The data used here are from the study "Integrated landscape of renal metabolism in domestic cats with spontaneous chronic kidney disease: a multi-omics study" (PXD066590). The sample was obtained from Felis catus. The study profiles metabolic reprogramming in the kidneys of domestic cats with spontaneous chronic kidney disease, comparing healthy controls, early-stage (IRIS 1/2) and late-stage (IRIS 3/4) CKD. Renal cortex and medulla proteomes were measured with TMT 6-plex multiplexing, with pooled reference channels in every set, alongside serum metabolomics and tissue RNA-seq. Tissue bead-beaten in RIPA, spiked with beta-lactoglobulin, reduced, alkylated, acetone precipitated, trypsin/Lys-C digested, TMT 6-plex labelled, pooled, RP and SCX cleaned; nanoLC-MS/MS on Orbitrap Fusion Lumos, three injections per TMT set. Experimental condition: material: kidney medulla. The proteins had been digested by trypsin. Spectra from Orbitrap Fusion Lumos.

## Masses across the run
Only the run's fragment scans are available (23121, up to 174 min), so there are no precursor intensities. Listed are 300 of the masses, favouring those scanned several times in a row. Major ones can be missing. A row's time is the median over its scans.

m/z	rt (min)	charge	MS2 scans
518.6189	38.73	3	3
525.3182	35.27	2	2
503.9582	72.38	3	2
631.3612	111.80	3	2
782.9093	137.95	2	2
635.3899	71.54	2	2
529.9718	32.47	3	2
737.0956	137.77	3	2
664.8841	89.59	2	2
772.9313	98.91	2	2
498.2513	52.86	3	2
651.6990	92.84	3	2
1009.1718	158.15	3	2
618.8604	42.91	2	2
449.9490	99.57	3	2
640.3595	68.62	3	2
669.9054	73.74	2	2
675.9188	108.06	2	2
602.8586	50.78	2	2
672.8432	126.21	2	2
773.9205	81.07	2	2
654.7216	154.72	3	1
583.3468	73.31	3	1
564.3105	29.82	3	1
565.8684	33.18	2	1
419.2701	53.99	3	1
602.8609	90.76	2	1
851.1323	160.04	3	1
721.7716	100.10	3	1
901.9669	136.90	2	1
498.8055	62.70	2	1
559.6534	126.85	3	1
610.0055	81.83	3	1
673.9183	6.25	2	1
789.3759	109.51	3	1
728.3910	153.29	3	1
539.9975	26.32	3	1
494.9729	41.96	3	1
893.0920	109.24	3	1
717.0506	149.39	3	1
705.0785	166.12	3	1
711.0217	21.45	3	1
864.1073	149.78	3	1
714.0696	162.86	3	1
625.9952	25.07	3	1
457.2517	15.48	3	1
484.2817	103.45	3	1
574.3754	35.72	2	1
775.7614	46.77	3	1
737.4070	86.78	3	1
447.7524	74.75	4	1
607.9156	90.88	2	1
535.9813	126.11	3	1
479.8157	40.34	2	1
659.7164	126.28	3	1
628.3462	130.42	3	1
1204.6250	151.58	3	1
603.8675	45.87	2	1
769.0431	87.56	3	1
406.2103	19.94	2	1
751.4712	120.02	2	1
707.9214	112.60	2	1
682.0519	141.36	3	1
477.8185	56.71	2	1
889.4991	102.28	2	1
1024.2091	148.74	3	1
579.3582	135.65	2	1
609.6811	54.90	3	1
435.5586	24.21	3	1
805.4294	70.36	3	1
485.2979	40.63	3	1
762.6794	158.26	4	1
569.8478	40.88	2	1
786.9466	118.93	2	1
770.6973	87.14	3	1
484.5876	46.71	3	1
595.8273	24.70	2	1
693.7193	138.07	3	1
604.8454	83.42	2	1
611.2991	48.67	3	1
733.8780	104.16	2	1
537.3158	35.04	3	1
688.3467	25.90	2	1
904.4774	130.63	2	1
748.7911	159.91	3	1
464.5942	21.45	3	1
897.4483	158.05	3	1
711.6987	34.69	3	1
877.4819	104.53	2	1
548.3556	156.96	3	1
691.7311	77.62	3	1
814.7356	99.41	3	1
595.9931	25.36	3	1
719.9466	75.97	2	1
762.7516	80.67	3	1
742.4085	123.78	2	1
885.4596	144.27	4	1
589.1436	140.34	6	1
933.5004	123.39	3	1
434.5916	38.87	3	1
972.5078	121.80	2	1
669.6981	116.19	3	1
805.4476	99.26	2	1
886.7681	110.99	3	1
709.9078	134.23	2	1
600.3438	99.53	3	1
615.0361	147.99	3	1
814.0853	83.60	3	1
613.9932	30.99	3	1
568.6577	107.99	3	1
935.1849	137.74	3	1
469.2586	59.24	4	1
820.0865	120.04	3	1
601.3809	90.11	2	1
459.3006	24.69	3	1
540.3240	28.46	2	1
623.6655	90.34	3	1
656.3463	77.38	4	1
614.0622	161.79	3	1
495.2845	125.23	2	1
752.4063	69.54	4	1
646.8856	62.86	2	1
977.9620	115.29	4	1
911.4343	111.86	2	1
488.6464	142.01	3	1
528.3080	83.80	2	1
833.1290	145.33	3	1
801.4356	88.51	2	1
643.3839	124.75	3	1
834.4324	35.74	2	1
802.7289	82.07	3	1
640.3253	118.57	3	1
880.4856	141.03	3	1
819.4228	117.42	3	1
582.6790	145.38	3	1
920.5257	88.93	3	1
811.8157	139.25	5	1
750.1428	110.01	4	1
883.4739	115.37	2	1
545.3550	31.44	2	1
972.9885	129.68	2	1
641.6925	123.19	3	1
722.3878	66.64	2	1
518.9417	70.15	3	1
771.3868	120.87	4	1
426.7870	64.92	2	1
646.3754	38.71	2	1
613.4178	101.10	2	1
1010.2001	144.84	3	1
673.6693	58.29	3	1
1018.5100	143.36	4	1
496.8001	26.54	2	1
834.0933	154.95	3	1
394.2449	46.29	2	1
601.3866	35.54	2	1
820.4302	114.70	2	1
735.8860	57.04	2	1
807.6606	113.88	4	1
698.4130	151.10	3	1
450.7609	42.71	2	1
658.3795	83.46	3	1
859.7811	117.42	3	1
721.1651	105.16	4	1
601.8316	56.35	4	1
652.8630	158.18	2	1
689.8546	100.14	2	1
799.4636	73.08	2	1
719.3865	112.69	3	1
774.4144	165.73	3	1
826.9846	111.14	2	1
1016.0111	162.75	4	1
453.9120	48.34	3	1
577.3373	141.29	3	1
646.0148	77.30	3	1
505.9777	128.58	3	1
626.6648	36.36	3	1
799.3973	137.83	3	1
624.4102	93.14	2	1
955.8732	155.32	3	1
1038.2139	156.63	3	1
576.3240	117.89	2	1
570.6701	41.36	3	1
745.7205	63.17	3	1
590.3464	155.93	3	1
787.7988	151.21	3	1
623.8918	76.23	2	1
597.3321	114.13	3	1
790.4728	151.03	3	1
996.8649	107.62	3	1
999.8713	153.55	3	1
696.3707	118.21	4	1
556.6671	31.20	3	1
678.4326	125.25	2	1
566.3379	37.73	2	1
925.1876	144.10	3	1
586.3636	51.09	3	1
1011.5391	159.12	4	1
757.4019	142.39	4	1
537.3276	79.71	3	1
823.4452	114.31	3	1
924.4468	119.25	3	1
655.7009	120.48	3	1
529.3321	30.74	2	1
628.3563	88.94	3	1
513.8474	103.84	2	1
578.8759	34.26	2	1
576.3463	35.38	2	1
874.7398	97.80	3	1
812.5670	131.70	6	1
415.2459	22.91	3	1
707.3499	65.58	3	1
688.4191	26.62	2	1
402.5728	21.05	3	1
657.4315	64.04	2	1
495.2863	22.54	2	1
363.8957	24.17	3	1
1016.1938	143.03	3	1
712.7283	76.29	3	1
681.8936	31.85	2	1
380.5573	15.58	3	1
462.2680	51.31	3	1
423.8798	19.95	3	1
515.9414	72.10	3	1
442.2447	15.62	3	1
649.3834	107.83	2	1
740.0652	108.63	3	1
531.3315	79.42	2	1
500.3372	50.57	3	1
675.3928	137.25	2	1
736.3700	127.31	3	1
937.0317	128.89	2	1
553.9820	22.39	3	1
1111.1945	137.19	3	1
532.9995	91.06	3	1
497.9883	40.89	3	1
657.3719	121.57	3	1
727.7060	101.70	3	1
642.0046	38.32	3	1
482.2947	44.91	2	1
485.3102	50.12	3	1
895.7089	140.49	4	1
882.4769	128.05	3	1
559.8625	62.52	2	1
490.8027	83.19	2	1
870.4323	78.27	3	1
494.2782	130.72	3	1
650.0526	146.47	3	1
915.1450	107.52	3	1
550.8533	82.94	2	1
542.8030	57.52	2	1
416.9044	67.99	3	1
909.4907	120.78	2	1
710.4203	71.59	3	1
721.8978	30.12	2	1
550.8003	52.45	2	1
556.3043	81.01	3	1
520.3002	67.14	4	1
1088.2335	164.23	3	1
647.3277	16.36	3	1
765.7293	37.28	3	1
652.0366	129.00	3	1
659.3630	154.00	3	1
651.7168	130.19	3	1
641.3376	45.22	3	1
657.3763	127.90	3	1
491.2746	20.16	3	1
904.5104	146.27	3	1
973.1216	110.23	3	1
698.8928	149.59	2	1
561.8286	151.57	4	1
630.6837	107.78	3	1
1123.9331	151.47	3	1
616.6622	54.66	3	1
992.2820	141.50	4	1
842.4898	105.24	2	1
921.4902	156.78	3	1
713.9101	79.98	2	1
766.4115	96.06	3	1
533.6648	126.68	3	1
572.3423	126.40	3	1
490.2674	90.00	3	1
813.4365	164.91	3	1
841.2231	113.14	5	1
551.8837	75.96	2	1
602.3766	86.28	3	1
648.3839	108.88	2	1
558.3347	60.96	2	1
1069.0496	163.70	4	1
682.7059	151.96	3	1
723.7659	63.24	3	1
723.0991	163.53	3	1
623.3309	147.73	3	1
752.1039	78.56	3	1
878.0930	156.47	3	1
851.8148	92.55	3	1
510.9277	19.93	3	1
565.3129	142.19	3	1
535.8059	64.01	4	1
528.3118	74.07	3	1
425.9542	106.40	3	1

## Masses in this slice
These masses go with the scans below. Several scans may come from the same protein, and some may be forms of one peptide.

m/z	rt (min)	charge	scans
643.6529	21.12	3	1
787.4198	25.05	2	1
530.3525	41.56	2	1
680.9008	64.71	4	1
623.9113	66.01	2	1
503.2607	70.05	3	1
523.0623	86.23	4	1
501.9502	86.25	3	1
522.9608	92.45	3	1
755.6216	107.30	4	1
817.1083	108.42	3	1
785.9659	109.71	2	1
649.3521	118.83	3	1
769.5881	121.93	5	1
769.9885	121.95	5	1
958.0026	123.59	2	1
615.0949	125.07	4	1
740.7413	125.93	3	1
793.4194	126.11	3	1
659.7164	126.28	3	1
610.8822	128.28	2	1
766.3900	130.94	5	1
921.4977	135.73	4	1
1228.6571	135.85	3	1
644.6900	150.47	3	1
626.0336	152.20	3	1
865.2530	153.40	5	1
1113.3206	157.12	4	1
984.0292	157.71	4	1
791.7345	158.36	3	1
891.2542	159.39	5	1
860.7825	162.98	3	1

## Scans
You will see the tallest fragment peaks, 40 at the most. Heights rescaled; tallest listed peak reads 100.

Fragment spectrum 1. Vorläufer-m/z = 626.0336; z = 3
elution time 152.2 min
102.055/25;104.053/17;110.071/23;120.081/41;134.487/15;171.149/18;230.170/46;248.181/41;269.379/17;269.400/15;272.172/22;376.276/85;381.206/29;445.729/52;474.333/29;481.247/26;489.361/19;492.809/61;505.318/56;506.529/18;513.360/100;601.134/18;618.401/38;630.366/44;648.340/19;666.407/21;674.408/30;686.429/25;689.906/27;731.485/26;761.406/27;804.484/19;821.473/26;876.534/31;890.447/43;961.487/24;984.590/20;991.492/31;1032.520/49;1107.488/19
Possible identities:
1) [TMT6plex]-TLDAMEAALLLEK[TMT6plex] - near certain
Source protein: Ferritin light chain (FTL, Q2MHN1)
Fragment annotation: 102.055 imm E, 104.053 imm M, 230.170 cleaved tag, 376.276 y1+, 505.318 y2+, 618.401 y3+, 630.366 b4+, 731.485 y4+, 761.406 b5+, 890.447 b6+, 961.487 b7+, 1032.520 b8+

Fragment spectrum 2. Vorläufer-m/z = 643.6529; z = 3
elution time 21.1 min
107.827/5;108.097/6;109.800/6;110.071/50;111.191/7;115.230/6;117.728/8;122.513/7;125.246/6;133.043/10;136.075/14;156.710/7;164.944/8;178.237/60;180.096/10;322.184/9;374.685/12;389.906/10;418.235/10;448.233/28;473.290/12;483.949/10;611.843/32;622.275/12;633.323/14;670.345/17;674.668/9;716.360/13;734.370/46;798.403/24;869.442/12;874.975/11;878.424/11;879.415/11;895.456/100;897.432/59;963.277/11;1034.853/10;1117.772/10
Possible identities:
1) [TMT6plex]-GSVC[Carbamidomethyl]TYHPGAVHC[Carbamidomethyl]VR - near certain
Source protein: Sushi domain containing 2 (SUSD2, A0ABI7ZJR8)
Fragment annotation: 110.071 imm H, 133.043 imm C(cam), 136.075 imm Y, 448.233 y8++, 473.290 b3+, 622.275 internal-PGAVHC[Carbamidomethyl], 633.323 b4+, 670.345 y5+, 716.360 b5-H2O+, 734.370 b5+, 798.403 y7+, 869.442 a6+, 878.424 y8-NH3+, 879.415 b6-H2O+, 895.456 y8+, 897.432 b6+

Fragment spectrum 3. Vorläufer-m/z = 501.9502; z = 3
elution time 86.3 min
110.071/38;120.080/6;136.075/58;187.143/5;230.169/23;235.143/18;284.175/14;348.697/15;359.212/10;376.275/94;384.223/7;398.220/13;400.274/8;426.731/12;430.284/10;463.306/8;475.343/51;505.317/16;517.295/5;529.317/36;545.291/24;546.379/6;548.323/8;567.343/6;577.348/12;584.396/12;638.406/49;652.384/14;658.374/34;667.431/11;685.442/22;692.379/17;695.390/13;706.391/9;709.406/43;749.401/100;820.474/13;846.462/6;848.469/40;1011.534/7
Possible identities:
1) [TMT6plex]-EWLHGFEK[TMT6plex] - near certain
Source protein: Ribosome receptor lysine/proline rich domain-containing protein (KTN1, A0ABI7YUY1)
Fragment annotation: 110.071 imm H, 120.080 imm F, 230.169 cleaved tag, 359.212 b1+, 376.275 y1+, 398.220 b4++, 426.731 b5++, 505.317 y2+, 517.295 a2+, 545.291 b2+, 652.384 y3+, 658.374 b3+, 692.379 y4-NH3+, 709.406 y4+, 846.462 y5+

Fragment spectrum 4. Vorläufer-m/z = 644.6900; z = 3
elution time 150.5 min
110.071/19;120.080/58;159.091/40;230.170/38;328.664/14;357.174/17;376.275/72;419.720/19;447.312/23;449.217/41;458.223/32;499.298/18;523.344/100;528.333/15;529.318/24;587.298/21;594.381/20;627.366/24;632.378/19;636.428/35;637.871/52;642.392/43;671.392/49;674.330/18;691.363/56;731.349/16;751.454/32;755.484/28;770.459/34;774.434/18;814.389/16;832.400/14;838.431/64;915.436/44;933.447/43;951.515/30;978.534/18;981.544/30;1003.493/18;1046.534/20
Possible identities:
1) [TMT6plex]-M[Oxidation]LSNFLTEDLFK[TMT6plex] - near certain
Source protein: Aminopeptidase N (ANPEP, P79171)
Fragment annotation: 120.080 imm F, 230.170 cleaved tag, 376.275 y1+, 523.344 y2+, 627.366 b4-CH4SO+, 636.428 y3+, 691.363 b4+, 751.454 y4+, 774.434 b5-CH4SO+, 838.431 b5+, 951.515 b6+, 981.544 y6+

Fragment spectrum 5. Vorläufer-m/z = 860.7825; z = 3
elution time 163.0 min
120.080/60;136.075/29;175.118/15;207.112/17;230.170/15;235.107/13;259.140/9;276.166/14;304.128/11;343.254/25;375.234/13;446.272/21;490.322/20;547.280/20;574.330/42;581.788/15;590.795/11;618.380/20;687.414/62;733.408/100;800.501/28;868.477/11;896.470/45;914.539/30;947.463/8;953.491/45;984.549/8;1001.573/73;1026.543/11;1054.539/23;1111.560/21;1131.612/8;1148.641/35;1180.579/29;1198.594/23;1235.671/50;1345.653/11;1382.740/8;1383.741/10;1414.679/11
Possible identities:
1) [TMT6plex]-LFQDYGTGSFSFSNLIQAVTR - near certain
Source protein: Aminopeptidase N (ANPEP, P79171)
Fragment annotation: 120.080 imm F, 136.075 imm Y, 175.118 y1+, 207.112 internal-SF-CO, 230.170 cleaved tag, 235.107 internal-SF, 259.140 y2-NH3+, 276.166 y2+, 343.254 b1+, 375.234 y3+, 446.272 y4+, 490.322 b2+, 574.330 y5+, 618.380 b3+, 687.414 y6+, 733.408 b4+, 800.501 y7+, 868.477 a5+, 896.470 b5+, 914.539 y8+, 953.491 b6+, 984.549 y9-NH3+, 1001.573 y9+, 1026.543 a7+, 1054.539 b7+, 1111.560 b8+, 1131.612 y10-NH3+, 1148.641 y10+, 1180.579 b9-H2O+, 1198.594 b9+, 1235.671 y11+, 1345.653 b10+, 1382.740 y12+, 1383.741 y12+ isotope, 1414.679 b11-H2O+

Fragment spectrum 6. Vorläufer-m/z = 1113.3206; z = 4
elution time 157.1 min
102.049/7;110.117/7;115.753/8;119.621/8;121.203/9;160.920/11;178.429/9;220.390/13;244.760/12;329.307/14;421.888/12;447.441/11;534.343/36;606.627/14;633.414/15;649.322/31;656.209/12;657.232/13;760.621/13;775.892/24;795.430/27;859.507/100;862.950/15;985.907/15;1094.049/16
Possible identities:
1) [TMT6plex]-HEWITTENGIGTVGISNFAQEALGDVVYC[Carbamidomethyl]SLPEVGTK[TMT6plex] - toss-up
Source protein: Glycine cleavage system H protein (GCSH, A0ABI7WT39), if the peptide is right
Fragment annotation: 534.343 y3+, 633.414 y4+, 649.322 b9++, 775.892 b12-H2O++, 795.430 b4+, 859.507 y6+, 862.950 b14++

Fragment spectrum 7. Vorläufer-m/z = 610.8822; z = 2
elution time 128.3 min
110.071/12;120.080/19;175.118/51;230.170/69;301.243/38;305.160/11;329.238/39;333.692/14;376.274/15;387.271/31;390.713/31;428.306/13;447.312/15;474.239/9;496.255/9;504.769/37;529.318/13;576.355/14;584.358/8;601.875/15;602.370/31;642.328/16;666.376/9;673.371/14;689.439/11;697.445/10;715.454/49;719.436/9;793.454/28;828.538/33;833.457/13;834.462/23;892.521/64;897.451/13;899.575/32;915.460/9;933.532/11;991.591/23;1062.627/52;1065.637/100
Possible identities:
1) [TMT6plex]-VVSSILAFR - near certain
Source protein: N-acyl-aliphatic-L-amino acid amidohydrolase (GFUS, A0ABI8A0W7)
Fragment annotation: 120.080 imm F, 175.118 y1+, 230.170 cleaved tag, 301.243 a1+, 305.160 y2-NH3+, 329.238 b1+, 428.306 b2+, 584.358 b4-H2O+, 601.875 p-H2O++, 602.370 b4+, 697.445 b5-H2O+, 715.454 b5+, 793.454 y7+, 828.538 b6+, 892.521 y8+, 899.575 b7+

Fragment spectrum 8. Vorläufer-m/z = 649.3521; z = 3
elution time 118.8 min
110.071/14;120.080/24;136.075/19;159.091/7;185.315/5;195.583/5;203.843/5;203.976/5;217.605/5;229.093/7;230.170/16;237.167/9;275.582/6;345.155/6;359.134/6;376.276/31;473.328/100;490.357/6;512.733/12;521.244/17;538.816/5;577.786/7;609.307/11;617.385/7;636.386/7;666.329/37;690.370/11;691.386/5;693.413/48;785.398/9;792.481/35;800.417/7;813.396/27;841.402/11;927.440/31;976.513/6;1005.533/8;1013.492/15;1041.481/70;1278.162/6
Possible identities:
1) [TMT6plex]-ESYGFNNIVGYPK[TMT6plex] - near certain
Source protein: Dimethylglycine dehydrogenase (DMGDH, A0ABI7YBQ1)
Fragment annotation: 120.080 imm F, 136.075 imm Y, 229.093 internal-NN, 230.170 cleaved tag, 237.167 y2++, 376.276 y1+, 473.328 y2+, 609.307 b3+, 636.386 y3+, 666.329 b4+, 693.413 y4+, 785.398 a5+, 792.481 y5+, 813.396 b5+, 927.440 b6+, 1013.492 a7+, 1041.481 b7+

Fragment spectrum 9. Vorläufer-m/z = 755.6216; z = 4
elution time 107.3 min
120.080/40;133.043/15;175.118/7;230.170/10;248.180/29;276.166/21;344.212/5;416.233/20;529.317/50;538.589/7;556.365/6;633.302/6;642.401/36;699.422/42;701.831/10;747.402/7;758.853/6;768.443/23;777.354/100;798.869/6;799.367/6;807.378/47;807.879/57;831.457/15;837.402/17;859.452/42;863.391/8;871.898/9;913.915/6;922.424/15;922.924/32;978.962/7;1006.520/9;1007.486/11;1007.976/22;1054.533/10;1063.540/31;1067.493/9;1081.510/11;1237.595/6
Possible identities: no peptide assigned

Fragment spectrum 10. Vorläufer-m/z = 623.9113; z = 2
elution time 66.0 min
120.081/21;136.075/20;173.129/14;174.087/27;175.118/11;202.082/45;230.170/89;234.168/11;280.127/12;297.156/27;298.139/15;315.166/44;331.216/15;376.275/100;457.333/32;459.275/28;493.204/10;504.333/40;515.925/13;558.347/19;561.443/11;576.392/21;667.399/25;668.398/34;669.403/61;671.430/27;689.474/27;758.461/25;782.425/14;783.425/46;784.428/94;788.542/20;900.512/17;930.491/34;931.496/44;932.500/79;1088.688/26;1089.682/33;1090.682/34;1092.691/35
Possible identities:
1) [TMT6plex]-TQVLSIK[TMT6plex] - very likely
Source protein: Interleukin 1 receptor accessory protein (IL1RAP, A0ABI7YTU3)
Fragment annotation: 230.170 cleaved tag, 331.216 b1+, 376.275 y1+, 459.275 b2+, 558.347 b3+, 576.392 y3+, 671.430 b4+, 689.474 y4+, 758.461 b5+, 788.542 y5+

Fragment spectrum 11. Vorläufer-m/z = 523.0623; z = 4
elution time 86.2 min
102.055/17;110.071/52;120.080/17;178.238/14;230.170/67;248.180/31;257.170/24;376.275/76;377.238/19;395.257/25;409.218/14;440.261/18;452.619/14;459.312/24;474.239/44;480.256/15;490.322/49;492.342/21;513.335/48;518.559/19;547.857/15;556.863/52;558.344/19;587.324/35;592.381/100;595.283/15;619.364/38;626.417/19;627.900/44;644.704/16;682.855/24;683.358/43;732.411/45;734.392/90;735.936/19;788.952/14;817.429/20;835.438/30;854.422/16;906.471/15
Possible identities:
1) [TMT6plex]-FIEDTAAEK[TMT6plex]LHK[TMT6plex] - near certain
Source protein: N-acyl-aliphatic-L-amino acid amidohydrolase (GFUS, A0ABI8A0W7)
Fragment annotation: 102.055 imm E, 110.071 imm H, 120.080 imm F, 230.170 cleaved tag, 257.170 y2++, 376.275 y1+, 377.238 b1+, 395.257 y6+++, 452.619 y8+++, 490.322 b2+, 492.342 y4++, 513.335 y2+, 518.559 p-H2O++++, 547.857 y5-H2O++, 556.863 y5++, 558.344 internal-AEK[TMT6plex], 592.381 y6++, 619.364 b3+, 626.417 y3+, 627.900 y7++, 732.411 b9++, 734.392 b4+, 735.936 y9++, 788.952 b10++, 817.429 b5-H2O+, 835.438 b5+, 906.471 b6+

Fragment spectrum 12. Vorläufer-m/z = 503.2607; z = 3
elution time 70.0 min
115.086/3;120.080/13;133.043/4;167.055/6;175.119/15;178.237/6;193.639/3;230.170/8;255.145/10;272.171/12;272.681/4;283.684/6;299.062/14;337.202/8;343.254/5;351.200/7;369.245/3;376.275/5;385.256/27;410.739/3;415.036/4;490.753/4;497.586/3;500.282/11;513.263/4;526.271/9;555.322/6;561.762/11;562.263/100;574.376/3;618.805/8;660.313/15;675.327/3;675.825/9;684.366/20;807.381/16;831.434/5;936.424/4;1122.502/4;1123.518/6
Possible identities:
1) [TMT6plex]-RWEFC[Carbamidomethyl]DIPR - near certain
Source protein: Plasminogen (PLG, A0ABI7ZLQ3)
Fragment annotation: 120.080 imm F, 133.043 imm C(cam), 175.119 y1+, 193.639 b1++, 230.170 cleaved tag, 255.145 y2-NH3+, 272.171 y2+, 351.200 b3++, 385.256 y3+, 497.586 p-NH3+++, 500.282 y4+, 555.322 b2-NH3+, 562.263 b6++, 618.805 b7++, 660.313 y5+, 684.366 b3-NH3+, 807.381 y6+, 831.434 b4-NH3+, 936.424 y7+, 1122.502 y8+, 1123.518 b6+

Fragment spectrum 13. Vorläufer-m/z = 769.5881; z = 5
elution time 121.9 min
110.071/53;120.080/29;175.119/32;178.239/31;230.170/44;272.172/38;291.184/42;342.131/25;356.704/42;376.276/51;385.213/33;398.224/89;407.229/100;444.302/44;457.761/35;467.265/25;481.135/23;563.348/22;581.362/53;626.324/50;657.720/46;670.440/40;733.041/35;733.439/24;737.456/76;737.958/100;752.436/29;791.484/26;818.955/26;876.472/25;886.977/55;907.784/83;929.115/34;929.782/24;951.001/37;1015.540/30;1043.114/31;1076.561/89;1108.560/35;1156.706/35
Possible identities:
1) [TMT6plex]-TIHMTFVPDEEVGGHQGM[Oxidation]ELFVQRPEFQALR - very likely
Source protein: N-acyl-aliphatic-L-amino acid amidohydrolase (GFUS, A0ABI8A0W7)
Fragment annotation: 110.071 imm H, 120.080 imm F, 175.119 y1+, 230.170 cleaved tag, 291.184 b3++, 342.131 internal-PDE, 356.704 b4++, 398.224 b5-H2O++, 407.229 b5++, 444.302 b2+, 563.348 b3-H2O+, 581.362 b3+, 752.436 y12++, 929.115 y24+++, 1076.561 y19-CH4SO++, 1108.560 y19++

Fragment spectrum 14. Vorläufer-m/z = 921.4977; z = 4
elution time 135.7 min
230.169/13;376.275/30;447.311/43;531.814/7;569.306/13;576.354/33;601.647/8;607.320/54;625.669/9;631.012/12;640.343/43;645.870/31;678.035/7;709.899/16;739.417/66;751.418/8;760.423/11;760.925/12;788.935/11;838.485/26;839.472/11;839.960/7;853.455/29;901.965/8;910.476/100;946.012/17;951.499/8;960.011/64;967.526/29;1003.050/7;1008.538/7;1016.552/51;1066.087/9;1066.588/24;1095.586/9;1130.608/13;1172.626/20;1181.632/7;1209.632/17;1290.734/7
Possible identities:
1) [TMT6plex]-LERPVTHIDQTGENVLVETLNQEVYEAK[TMT6plex] - near certain
Source protein: Amine oxidase (MAOB, A0ABI7VST7)
Fragment annotation: 230.169 cleaved tag, 376.275 y1+, 447.311 y2+, 531.814 b7++, 569.306 b13+++, 576.354 y3+, 607.320 b14+++, 640.343 b15+++, 645.870 b9++, 678.035 b16+++, 709.899 b10++, 739.417 y4+, 751.418 b11-H2O++, 760.423 b11++, 760.925 b11++ isotope, 788.935 b12++, 838.485 y5+, 853.455 b13++, 901.965 b14-NH3++, 910.476 b14++, 951.499 b15-NH3++, 960.011 b15++, 967.526 y6+, 1016.552 b16++, 1066.087 b17++, 1095.586 y7+, 1130.608 b18++, 1172.626 b19-NH3++, 1209.632 y8+, 1290.734 b9+

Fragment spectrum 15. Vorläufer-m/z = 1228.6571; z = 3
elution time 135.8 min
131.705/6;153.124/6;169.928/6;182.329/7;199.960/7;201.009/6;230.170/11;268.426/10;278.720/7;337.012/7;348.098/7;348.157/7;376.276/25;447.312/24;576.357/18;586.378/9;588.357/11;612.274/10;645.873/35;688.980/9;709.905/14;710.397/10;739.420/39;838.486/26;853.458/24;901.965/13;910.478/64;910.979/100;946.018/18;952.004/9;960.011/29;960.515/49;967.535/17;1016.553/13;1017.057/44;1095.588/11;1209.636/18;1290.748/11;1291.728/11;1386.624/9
Compared with scan 14, this peptide measures about 0.99 Da heavier. Shared peaks include that scan's y1+, y2+, y3+, y4+, y5+, y6+, y7+ and y8+. Shifted by that mass, divided by the ion's charge: scan 14's b14++ to 910.979, b15++ to 960.515, b16++ to 1017.057.
Possible identities:
1) [TMT6plex]-LERPVTHIDQTGEN[Deamidated]VLVETLNQEVYEAK[TMT6plex] - toss-up
2) [TMT6plex]-LERPVTHIDQTGENVLVETLNQEVYEAK[TMT6plex] isolated at M+1 - long shot
3) [TMT6plex]-LERPVTHIDQTGENVLVETLN[Deamidated]QEVYEAK[TMT6plex] - long shot
Source protein: Amine oxidase (MAOB, A0ABI7VST7)
Fragment annotation, assuming the first: 230.170 cleaved tag, 376.276 y1+, 447.312 y2+, 576.357 y3+, 588.357 b8++, 645.873 b9++, 709.905 b10++, 739.420 y4+, 838.486 y5+, 853.458 b13++, 901.965 b14-H2O++, 910.979 b14++, 952.004 b15-NH3++, 960.515 b15++, 967.535 y6+, 1017.057 b16++, 1095.588 y7+, 1209.636 y8+, 1290.748 b9+

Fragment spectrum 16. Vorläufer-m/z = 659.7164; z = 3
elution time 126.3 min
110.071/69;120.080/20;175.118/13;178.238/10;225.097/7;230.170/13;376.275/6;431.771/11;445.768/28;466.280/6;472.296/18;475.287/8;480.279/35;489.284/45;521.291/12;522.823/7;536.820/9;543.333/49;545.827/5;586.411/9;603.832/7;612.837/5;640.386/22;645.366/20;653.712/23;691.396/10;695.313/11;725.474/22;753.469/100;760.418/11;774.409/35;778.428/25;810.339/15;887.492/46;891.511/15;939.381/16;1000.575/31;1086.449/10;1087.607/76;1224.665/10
Possible identities:
1) [TMT6plex]-IEAPLHSLLEQTQLR - near certain
Source protein: Heat shock protein 105 kDa (HSPA4L, A0ABI7YCK3)
Fragment annotation: 110.071 imm H, 175.118 y1+, 225.097 internal-HS, 230.170 cleaved tag, 445.768 b6++, 472.296 b2+, 480.279 b7-H2O++, 489.284 b7++, 536.820 b8-H2O++, 543.333 b3+, 545.827 b8++, 603.832 y10-H2O++, 612.837 y10++, 640.386 b4+, 645.366 y5+, 653.712 p-H2O+++, 725.474 a5+, 753.469 b5+, 774.409 y6+, 887.492 y7+, 1000.575 y8+, 1087.607 y9+, 1224.665 y10+

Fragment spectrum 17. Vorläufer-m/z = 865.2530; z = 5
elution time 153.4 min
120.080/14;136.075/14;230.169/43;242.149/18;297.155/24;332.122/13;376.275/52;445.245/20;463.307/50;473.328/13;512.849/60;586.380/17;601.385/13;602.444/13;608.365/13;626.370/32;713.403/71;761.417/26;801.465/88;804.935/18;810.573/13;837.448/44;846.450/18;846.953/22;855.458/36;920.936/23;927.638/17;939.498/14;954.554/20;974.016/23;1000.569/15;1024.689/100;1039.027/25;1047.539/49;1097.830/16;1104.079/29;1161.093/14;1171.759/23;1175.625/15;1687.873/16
Possible identities:
1) [TMT6plex]-VMAVDALASSHPLSTPASEINTPAQISEVFDSISYSK[TMT6plex] isolated at M+1 - very likely
Source protein: Aminopeptidase N (ANPEP, P79171)
Fragment annotation: 120.080 imm F, 136.075 imm Y, 230.169 cleaved tag, 242.149 internal-QI, 297.155 internal-PAQ, 376.275 y1+, 463.307 y2+, 608.365 y3-H2O+, 626.370 y3+, 713.403 y4+, 761.417 b13++, 804.935 b14++, 846.450 b15-H2O++, 846.953 b15-H2O++ isotope, 855.458 b15++, 939.498 b17++, 974.016 b18-H2O++, 1000.569 b8+, 1047.539 b19++, 1104.079 b20++, 1161.093 b21++

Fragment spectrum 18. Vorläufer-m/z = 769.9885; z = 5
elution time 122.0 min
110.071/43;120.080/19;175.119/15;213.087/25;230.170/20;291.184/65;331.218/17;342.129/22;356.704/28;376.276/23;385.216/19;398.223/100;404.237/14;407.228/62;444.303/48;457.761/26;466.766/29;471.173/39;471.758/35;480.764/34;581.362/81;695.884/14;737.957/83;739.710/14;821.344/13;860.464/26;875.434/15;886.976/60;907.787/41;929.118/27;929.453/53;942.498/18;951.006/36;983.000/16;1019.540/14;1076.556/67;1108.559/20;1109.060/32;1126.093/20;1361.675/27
Possible identities:
1) [TMT6plex]-TIHMTFVPDEEVGGHQGM[Oxidation]ELFVQRPEFQALR isolated at M+2 - very likely
Source protein: N-acyl-aliphatic-L-amino acid amidohydrolase (GFUS, A0ABI8A0W7)
Fragment annotation: 110.071 imm H, 120.080 imm F, 175.119 y1+, 213.087 internal-PD, 230.170 cleaved tag, 291.184 b3++, 331.218 b1+, 342.129 internal-PDE, 356.704 b4++, 398.223 b5-H2O++, 407.228 b5++, 444.303 b2+, 471.173 internal-PDEE, 471.758 b6-H2O++, 480.764 b6++, 581.362 b3+, 695.884 y11++, 860.464 y7+, 929.118 y24+++, 929.453 y24+++ isotope, 951.006 y16-CH4SO++, 983.000 y16++, 1076.556 y19-CH4SO++, 1108.559 y19++, 1109.060 y19++ isotope

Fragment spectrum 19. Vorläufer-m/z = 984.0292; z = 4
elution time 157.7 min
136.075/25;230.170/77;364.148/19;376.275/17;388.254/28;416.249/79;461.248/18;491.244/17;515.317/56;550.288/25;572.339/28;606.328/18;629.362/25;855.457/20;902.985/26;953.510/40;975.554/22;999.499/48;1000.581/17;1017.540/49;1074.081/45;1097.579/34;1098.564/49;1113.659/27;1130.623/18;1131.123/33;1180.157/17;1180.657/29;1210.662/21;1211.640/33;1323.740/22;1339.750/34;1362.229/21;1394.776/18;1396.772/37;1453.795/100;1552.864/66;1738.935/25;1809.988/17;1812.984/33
Possible identities:
1) [TMT6plex]-GLDYYTGVIYEAVLLQTPVRPGEEPLGVGSVAAGGR - very likely
Source protein: Histidine--tRNA ligase, cytoplasmic (HARS1, A0ABI8AAL7)
Fragment annotation: 136.075 imm Y, 230.170 cleaved tag, 364.148 internal-YEA, 855.457 y33++++, 902.985 y19++, 953.510 y20++, 999.499 b7+, 1017.540 y21++, 1074.081 y22++, 1098.564 b8+, 1130.623 y23++, 1131.123 y23++ isotope, 1180.157 y24++, 1180.657 y24++ isotope, 1211.640 b9+

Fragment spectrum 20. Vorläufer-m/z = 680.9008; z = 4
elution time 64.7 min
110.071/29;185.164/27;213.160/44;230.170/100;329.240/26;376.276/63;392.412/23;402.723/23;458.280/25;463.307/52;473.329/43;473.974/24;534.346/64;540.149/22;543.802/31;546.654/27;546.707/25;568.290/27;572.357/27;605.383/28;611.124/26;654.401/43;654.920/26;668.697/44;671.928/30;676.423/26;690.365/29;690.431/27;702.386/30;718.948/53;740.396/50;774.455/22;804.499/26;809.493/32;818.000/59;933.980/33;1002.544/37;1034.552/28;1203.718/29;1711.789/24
Possible identities:
1) [TMT6plex]-VEPVPVTK[TMT6plex]QPTPPSEAAASK[TMT6plex] - near certain
Source protein: Ribosome receptor lysine/proline rich domain-containing protein (KTN1, A0ABI7YUY1)
Fragment annotation: 230.170 cleaved tag, 329.240 b1+, 376.276 y1+, 458.280 b2+, 463.307 y2+, 534.346 y3+, 543.802 y9++, 605.383 y4+, 654.401 b4+, 654.920 b8++, 676.423 y5+, 718.948 b9++, 809.493 b11-NH3++, 818.000 b11++

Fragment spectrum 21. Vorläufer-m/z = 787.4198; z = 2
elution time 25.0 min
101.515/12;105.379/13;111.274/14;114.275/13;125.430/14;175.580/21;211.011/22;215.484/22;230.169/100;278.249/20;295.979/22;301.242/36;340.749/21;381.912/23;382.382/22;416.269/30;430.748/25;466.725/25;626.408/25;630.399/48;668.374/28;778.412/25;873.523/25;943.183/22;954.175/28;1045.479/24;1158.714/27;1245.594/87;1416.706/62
Possible identities:
1) [TMT6plex]-VSLTVSGHTC[Carbamidomethyl]QR - very likely
Source protein: Plasminogen (PLG, A0ABI7ZLQ3)
Fragment annotation: 230.169 cleaved tag, 301.242 a1+, 416.269 b2+, 630.399 b4+, 778.412 p-H2O++, 873.523 b7+, 1045.479 y9+, 1245.594 y11+

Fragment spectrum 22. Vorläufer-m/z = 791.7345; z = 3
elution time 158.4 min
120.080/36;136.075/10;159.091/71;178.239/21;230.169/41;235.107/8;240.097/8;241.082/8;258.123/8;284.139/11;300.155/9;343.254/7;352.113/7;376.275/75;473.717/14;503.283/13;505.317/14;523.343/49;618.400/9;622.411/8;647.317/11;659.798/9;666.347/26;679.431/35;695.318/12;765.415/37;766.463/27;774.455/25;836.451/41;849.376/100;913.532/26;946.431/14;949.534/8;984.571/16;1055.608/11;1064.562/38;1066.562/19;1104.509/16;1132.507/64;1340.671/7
Possible identities:
1) [TMT6plex]-STNDSDPWWAAFSGVFK[TMT6plex] - near certain
Source protein: N-acyl-aliphatic-L-amino acid amidohydrolase (GFUS, A0ABI8A0W7)
Fragment annotation: 120.080 imm F, 159.091 imm W, 230.169 cleaved tag, 235.107 internal-FS, 258.123 internal-WA, 284.139 internal-PW, 376.275 y1+, 523.343 y2+, 622.411 y3+, 647.317 b4+, 679.431 y4+, 766.463 y5+, 849.376 b6+, 913.532 y6+, 946.431 b7+, 984.571 y7+, 1055.608 y8+, 1104.509 a8+, 1132.507 b8+

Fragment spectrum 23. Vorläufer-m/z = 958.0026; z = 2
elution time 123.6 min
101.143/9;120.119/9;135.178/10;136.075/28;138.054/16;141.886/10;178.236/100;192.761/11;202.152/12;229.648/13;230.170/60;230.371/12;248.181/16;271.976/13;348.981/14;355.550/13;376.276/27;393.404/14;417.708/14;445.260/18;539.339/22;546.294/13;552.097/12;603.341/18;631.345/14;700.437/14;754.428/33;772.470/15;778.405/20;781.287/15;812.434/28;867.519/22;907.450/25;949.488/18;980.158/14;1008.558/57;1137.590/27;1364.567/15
Possible identities:
1) [TMT6plex]-TNWFEPVGSEYK[TMT6plex] - near certain
Source protein: Dimethylglycine dehydrogenase (DMGDH, A0ABI7YBQ1)
Fragment annotation: 136.075 imm Y, 230.170 cleaved tag, 376.276 y1+, 445.260 b2+, 539.339 y2+, 603.341 a3+, 631.345 b3+, 778.405 b4+, 812.434 y5+, 907.450 b5+, 949.488 p-NH3++, 1008.558 y7+, 1137.590 y8+

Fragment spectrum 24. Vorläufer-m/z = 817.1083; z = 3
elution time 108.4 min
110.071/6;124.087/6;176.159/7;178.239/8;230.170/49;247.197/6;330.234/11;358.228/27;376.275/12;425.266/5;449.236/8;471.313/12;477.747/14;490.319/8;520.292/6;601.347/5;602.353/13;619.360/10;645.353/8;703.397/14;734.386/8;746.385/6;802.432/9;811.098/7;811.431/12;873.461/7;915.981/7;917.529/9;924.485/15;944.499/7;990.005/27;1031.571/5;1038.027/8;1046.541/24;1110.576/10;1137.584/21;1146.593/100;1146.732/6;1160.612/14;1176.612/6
Possible identities:
1) [TMT6plex]-QLMTLTNELSQARDENK[TMT6plex] - near certain
Source protein: FERM domain-containing protein (EZR, A0ABI7YBG6)
Fragment annotation: 230.170 cleaved tag, 330.234 a1+, 358.228 b1+, 376.275 y1+, 471.313 b2+, 490.319 y2+, 601.347 y3-H2O+, 602.353 b3+, 619.360 y3+, 645.353 y9++, 703.397 b4+, 734.386 y4+, 811.098 p-H2O+++, 811.431 p-NH3+++, 873.461 y5-NH3+, 915.981 b14++, 917.529 b6+, 924.485 y14++, 944.499 y6-NH3+, 990.005 y15++, 1031.571 b7+, 1038.027 y16-NH3++, 1046.541 y16++, 1160.612 b8+, 1176.612 y8+

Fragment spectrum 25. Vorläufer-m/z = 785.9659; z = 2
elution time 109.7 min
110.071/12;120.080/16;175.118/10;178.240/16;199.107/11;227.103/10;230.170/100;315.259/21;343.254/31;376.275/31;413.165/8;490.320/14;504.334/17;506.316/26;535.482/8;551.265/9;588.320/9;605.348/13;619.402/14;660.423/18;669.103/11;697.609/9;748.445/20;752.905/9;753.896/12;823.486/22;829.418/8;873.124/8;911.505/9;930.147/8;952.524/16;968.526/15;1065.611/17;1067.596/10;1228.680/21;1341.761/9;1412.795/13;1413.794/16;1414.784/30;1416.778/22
Possible identities:
1) [TMT6plex]-LYIEYGVQK[TMT6plex] - near certain
Source protein: Interleukin 1 receptor accessory protein (IL1RAP, A0ABI7YTU3)
Fragment annotation: 230.170 cleaved tag, 315.259 a1+, 343.254 b1+, 376.275 y1+, 504.334 y2+, 506.316 b2+, 619.402 b3+, 660.423 y4+, 748.445 b4+, 823.486 y5+, 911.505 b5+, 952.524 y6+, 968.526 b6+, 1065.611 y7+, 1067.596 b7+, 1228.680 y8+

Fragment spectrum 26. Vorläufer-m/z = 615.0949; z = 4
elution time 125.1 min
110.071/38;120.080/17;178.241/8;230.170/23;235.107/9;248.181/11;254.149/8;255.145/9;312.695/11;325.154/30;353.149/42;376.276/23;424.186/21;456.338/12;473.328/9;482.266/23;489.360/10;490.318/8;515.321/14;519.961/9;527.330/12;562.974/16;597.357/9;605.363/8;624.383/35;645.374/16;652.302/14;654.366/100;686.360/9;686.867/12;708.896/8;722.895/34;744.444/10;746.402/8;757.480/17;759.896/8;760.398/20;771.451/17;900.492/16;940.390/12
Possible identities:
1) [TMT6plex]-LDVDK[TMT6plex]YDHLEFPGVVPR - very likely
Source protein: Mannosyltransferase (ALG12, A0ABI7YPC2)
Fragment annotation: 110.071 imm H, 120.080 imm F, 230.170 cleaved tag, 254.149 internal-PGV, 255.145 y2-NH3+, 312.695 y6++, 482.266 b8+++, 515.321 b5++, 519.961 b9+++, 527.330 y5+, 562.974 b10+++, 624.383 y6+, 654.366 b7++, 722.895 b8++, 771.451 y7+, 900.492 y8+

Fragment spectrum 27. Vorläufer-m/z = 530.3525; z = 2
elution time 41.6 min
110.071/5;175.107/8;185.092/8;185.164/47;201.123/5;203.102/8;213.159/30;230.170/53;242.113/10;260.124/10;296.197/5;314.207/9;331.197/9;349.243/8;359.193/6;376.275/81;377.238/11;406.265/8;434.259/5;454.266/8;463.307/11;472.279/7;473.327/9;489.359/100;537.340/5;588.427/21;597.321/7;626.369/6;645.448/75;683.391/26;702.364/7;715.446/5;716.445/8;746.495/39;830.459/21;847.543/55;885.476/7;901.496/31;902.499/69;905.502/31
Possible identities:
1) LVTTGVLK[TMT6plex] - near certain
Source protein: Histone H1.0 (H1-0, A0ABI8A3L6)
Fragment annotation: 175.107 internal-TT-CO, 185.092 internal-TT-H2O, 185.164 a2+, 201.123 internal-VT, 203.102 internal-TT, 213.159 b2+, 230.170 cleaved tag, 242.113 internal-TTG-H2O, 260.124 internal-TTG, 296.197 b3-H2O+, 314.207 b3+, 359.193 internal-VTTG, 376.275 y1+, 454.266 b5-H2O+, 472.279 b5+, 489.359 y2+, 588.427 y3+, 645.448 y4+, 746.495 y5+, 847.543 y6+

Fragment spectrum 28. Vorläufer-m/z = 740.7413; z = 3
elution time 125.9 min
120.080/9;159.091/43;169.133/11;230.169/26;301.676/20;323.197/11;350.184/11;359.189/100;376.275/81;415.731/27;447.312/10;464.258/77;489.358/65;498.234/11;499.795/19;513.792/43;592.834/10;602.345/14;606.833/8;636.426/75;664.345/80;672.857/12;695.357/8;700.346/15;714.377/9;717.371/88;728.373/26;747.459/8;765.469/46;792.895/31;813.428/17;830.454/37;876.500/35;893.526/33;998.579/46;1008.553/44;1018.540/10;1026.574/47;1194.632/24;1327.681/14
Possible identities:
1) [TMT6plex]-RTDDIPVWDQEFLK[TMT6plex] - near certain
Source protein: S-phase kinase-associated protein 1 (SKP1, A0ABI7Z9Y1)
Fragment annotation: 120.080 imm F, 159.091 imm W, 230.169 cleaved tag, 301.676 b3++, 350.184 b4-H2O++, 359.189 b4++, 376.275 y1+, 415.731 b5++, 464.258 b6++, 489.358 y2+, 498.234 internal-PVWD, 513.792 b7++, 602.345 b3+, 606.833 b8++, 636.426 y3+, 664.345 b9++, 700.346 b4-NH3+, 717.371 b4+, 728.373 b10++, 747.459 y4-H2O+, 765.469 y4+, 792.895 b11++, 813.428 b5-NH3+, 830.454 b5+, 876.500 y5-NH3+, 893.526 y5+, 998.579 a7+, 1008.553 y6+, 1026.574 b7+, 1194.632 y7+, 1327.681 b9+

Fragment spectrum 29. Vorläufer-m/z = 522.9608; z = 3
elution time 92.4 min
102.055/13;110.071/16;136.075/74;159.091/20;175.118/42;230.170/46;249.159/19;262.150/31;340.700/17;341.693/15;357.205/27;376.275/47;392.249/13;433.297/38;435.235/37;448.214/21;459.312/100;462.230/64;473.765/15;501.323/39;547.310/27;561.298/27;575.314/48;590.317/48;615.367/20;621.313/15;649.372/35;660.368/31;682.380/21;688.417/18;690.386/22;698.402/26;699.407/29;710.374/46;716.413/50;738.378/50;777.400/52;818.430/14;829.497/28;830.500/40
Possible identities:
1) [TMT6plex]-GLGTGTLYIAESR - near certain
Source protein: Methylosome subunit pICln (CLNS1A, A0ABI8AGU2)
Fragment annotation: 102.055 imm E, 136.075 imm Y, 175.118 y1+, 230.170 cleaved tag, 262.150 y2+, 462.230 y4+, 575.314 y5+, 615.367 b5+, 688.417 a6+, 698.402 b6-H2O+, 716.413 b6+, 738.378 y6+, 829.497 b7+

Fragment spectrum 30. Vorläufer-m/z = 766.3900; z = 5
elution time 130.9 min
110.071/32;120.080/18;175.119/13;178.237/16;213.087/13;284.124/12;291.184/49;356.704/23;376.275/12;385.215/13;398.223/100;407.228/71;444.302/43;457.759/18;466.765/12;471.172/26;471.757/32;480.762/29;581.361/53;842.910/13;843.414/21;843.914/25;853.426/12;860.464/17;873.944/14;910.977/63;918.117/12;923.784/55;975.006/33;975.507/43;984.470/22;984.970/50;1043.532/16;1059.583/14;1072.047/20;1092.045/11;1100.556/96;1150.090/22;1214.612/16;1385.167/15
Compared with scan 13, the neutral mass is about 15.99 Da lighter. The peaks in common include scan 13's b2+, b3+, b3++, b4++, b5++ and y1+. Moved by the same mass, divided by the ion's charge: that scan's y19++ to 1100.556, y24+++ to 923.784.
Possible identities:
1) [TMT6plex]-TIHMTFVPDEEVGGHQGMELFVQRPEFQALR - near certain
Source protein: N-acyl-aliphatic-L-amino acid amidohydrolase (GFUS, A0ABI8A0W7)
Fragment annotation: 110.071 imm H, 120.080 imm F, 175.119 y1+, 213.087 internal-PD, 291.184 b3++, 356.704 b4++, 398.223 b5-H2O++, 407.228 b5++, 444.302 b2+, 471.172 internal-PDEE, 471.757 b6-H2O++, 480.762 b6++, 581.361 b3+, 860.464 y7+, 910.977 y15++, 923.784 y24+++, 975.006 y16++, 975.507 y16++ isotope, 1043.532 y17++, 1059.583 b7+, 1072.047 y18++, 1092.045 y19-NH3++, 1100.556 y19++, 1150.090 y20++, 1214.612 y21++, 1385.167 y24++

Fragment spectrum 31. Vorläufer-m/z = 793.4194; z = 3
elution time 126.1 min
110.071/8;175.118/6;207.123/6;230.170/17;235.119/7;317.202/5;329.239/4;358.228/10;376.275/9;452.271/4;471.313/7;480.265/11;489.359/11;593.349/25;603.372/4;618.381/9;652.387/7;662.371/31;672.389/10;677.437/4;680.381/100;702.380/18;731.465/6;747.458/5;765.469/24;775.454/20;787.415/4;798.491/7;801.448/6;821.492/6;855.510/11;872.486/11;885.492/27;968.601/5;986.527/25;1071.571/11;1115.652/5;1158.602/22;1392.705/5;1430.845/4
Possible identities:
1) [TMT6plex]-VVGGC[Carbamidomethyl]VANPHSWPWQVSLR - near certain
Source protein: Plasminogen (PLG, A0ABI7ZLQ3)
Fragment annotation: 110.071 imm H, 175.118 y1+, 230.170 cleaved tag, 329.239 b1+, 702.380 b5+, 787.415 p-H2O+++, 801.448 b6+, 872.486 b7+, 885.492 y7+, 986.527 b8+, 1071.571 y8+, 1158.602 y9+, 1392.705 y11+

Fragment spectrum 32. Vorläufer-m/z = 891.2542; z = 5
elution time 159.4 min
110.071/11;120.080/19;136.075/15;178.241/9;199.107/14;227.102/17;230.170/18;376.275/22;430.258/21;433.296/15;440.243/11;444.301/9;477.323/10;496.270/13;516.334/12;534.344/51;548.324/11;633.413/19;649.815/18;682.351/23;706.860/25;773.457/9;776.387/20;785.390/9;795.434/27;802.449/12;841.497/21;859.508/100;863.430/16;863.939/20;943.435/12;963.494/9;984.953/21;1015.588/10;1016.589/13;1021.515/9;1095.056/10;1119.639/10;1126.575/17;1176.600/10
Possible identities:
1) [TMT6plex]-HEWITTEN[Deamidated]GIGTVGISNFAQEALGDVVYC[Carbamidomethyl]SLPEVGTK[TMT6plex] isolated at M+1 - very likely
Source protein: Glycine cleavage system H protein (GCSH, A0ABI7WT39)
Fragment annotation: 110.071 imm H, 120.080 imm F, 136.075 imm Y, 199.107 internal-PE-CO, 227.102 internal-PE, 230.170 cleaved tag, 376.275 y1+, 430.258 y6++, 477.323 y2+, 496.270 b2+, 516.334 y3-H2O+, 534.344 y3+, 633.413 y4+, 649.815 b9++, 682.351 b3+, 776.387 b12-H2O++, 785.390 b12++, 795.434 b4+, 841.497 y6-H2O+, 859.508 y6+, 863.430 b14++, 863.939 b14++ isotope, 963.494 b16++, 1126.575 b7+

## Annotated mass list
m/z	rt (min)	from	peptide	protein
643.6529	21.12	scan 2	[TMT6plex]-GSVC[Carbamidomethyl]TYHPGAVHC[Carbamidomethyl]VR	SUSD2
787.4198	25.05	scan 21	[TMT6plex]-VSLTVSGHTC[Carbamidomethyl]QR	PLG
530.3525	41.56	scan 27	LVTTGVLK[TMT6plex]	H1-0
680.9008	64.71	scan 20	[TMT6plex]-VEPVPVTK[TMT6plex]QPTPPSEAAASK[TMT6plex]	KTN1
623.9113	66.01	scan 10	[TMT6plex]-TQVLSIK[TMT6plex]	IL1RAP
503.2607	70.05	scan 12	[TMT6plex]-RWEFC[Carbamidomethyl]DIPR	PLG
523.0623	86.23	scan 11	[TMT6plex]-FIEDTAAEK[TMT6plex]LHK[TMT6plex]	GFUS
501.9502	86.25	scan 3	[TMT6plex]-EWLHGFEK[TMT6plex]	KTN1
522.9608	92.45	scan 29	[TMT6plex]-GLGTGTLYIAESR	CLNS1A
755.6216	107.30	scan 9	unassigned	-
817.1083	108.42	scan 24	[TMT6plex]-QLMTLTNELSQARDENK[TMT6plex]	EZR
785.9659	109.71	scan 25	[TMT6plex]-LYIEYGVQK[TMT6plex]	IL1RAP
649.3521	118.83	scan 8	[TMT6plex]-ESYGFNNIVGYPK[TMT6plex]	DMGDH
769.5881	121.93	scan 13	[TMT6plex]-TIHMTFVPDEEVGGHQGM[Oxidation]ELFVQRPEFQALR	GFUS
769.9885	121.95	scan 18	[TMT6plex]-TIHMTFVPDEEVGGHQGM[Oxidation]ELFVQRPEFQALR isolated at M+2	GFUS
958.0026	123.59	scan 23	[TMT6plex]-TNWFEPVGSEYK[TMT6plex]	DMGDH
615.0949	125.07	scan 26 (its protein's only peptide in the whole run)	[TMT6plex]-LDVDK[TMT6plex]YDHLEFPGVVPR	ALG12 (rests on one peptide)
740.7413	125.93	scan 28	[TMT6plex]-RTDDIPVWDQEFLK[TMT6plex]	SKP1
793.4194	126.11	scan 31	[TMT6plex]-VVGGC[Carbamidomethyl]VANPHSWPWQVSLR	PLG
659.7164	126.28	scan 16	[TMT6plex]-IEAPLHSLLEQTQLR	HSPA4L
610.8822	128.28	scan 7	[TMT6plex]-VVSSILAFR	GFUS
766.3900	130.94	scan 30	[TMT6plex]-TIHMTFVPDEEVGGHQGMELFVQRPEFQALR	GFUS
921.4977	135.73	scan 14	[TMT6plex]-LERPVTHIDQTGENVLVETLNQEVYEAK[TMT6plex]	MAOB
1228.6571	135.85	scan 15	[TMT6plex]-LERPVTHIDQTGEN[Deamidated]VLVETLNQEVYEAK[TMT6plex] (modification uncertain)	MAOB
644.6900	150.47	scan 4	[TMT6plex]-M[Oxidation]LSNFLTEDLFK[TMT6plex]	ANPEP
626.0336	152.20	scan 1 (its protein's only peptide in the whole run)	[TMT6plex]-TLDAMEAALLLEK[TMT6plex]	FTL (rests on one peptide)
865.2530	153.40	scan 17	[TMT6plex]-VMAVDALASSHPLSTPASEINTPAQISEVFDSISYSK[TMT6plex] isolated at M+1	ANPEP
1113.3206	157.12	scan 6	[TMT6plex]-HEWITTENGIGTVGISNFAQEALGDVVYC[Carbamidomethyl]SLPEVGTK[TMT6plex] (uncertain)	GCSH, if the peptide is right
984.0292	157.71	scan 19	[TMT6plex]-GLDYYTGVIYEAVLLQTPVRPGEEPLGVGSVAAGGR	HARS1
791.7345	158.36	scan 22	[TMT6plex]-STNDSDPWWAAFSGVFK[TMT6plex]	GFUS
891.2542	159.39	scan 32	[TMT6plex]-HEWITTEN[Deamidated]GIGTVGISNFAQEALGDVVYC[Carbamidomethyl]SLPEVGTK[TMT6plex] isolated at M+1	GCSH
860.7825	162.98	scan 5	[TMT6plex]-LFQDYGTGSFSFSNLIQAVTR	ANPEP

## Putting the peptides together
- Scans 3 and 20: 2 peptides of Ribosome receptor lysine/proline rich domain-containing protein (KTN1, A0ABI7YUY1). These scans cover residues 143-162 and 1093-1100 of its 1297 residues.
- Scans 4, 5 and 17: 3 peptides of Aminopeptidase N (ANPEP, P79171). These scans cover residues 442-478, 485-496 and 888-908 of its 967 residues.
- Scans 7, 11, 13, 18, 22 and 30: 4 peptides of N-acyl-aliphatic-L-amino acid amidohydrolase (GFUS, A0ABI8A0W7). These scans cover residues 188-218, 260-280 and 366-382 of its 458 residues.
- Scans 8 and 23: 2 peptides of Dimethylglycine dehydrogenase (DMGDH, A0ABI7YBQ1). These scans cover residues 445-457 and 510-521 of its 864 residues.
- Scans 10 and 25: 2 peptides of Interleukin 1 receptor accessory protein (IL1RAP, A0ABI7YTU3). These scans cover residues 319-327 and 483-489 of its 855 residues.
- Scans 12, 21 and 31: 3 peptides of Plasminogen (PLG, A0ABI7ZLQ3). These scans cover residues 253-261, 287-298 and 583-601 of its 812 residues.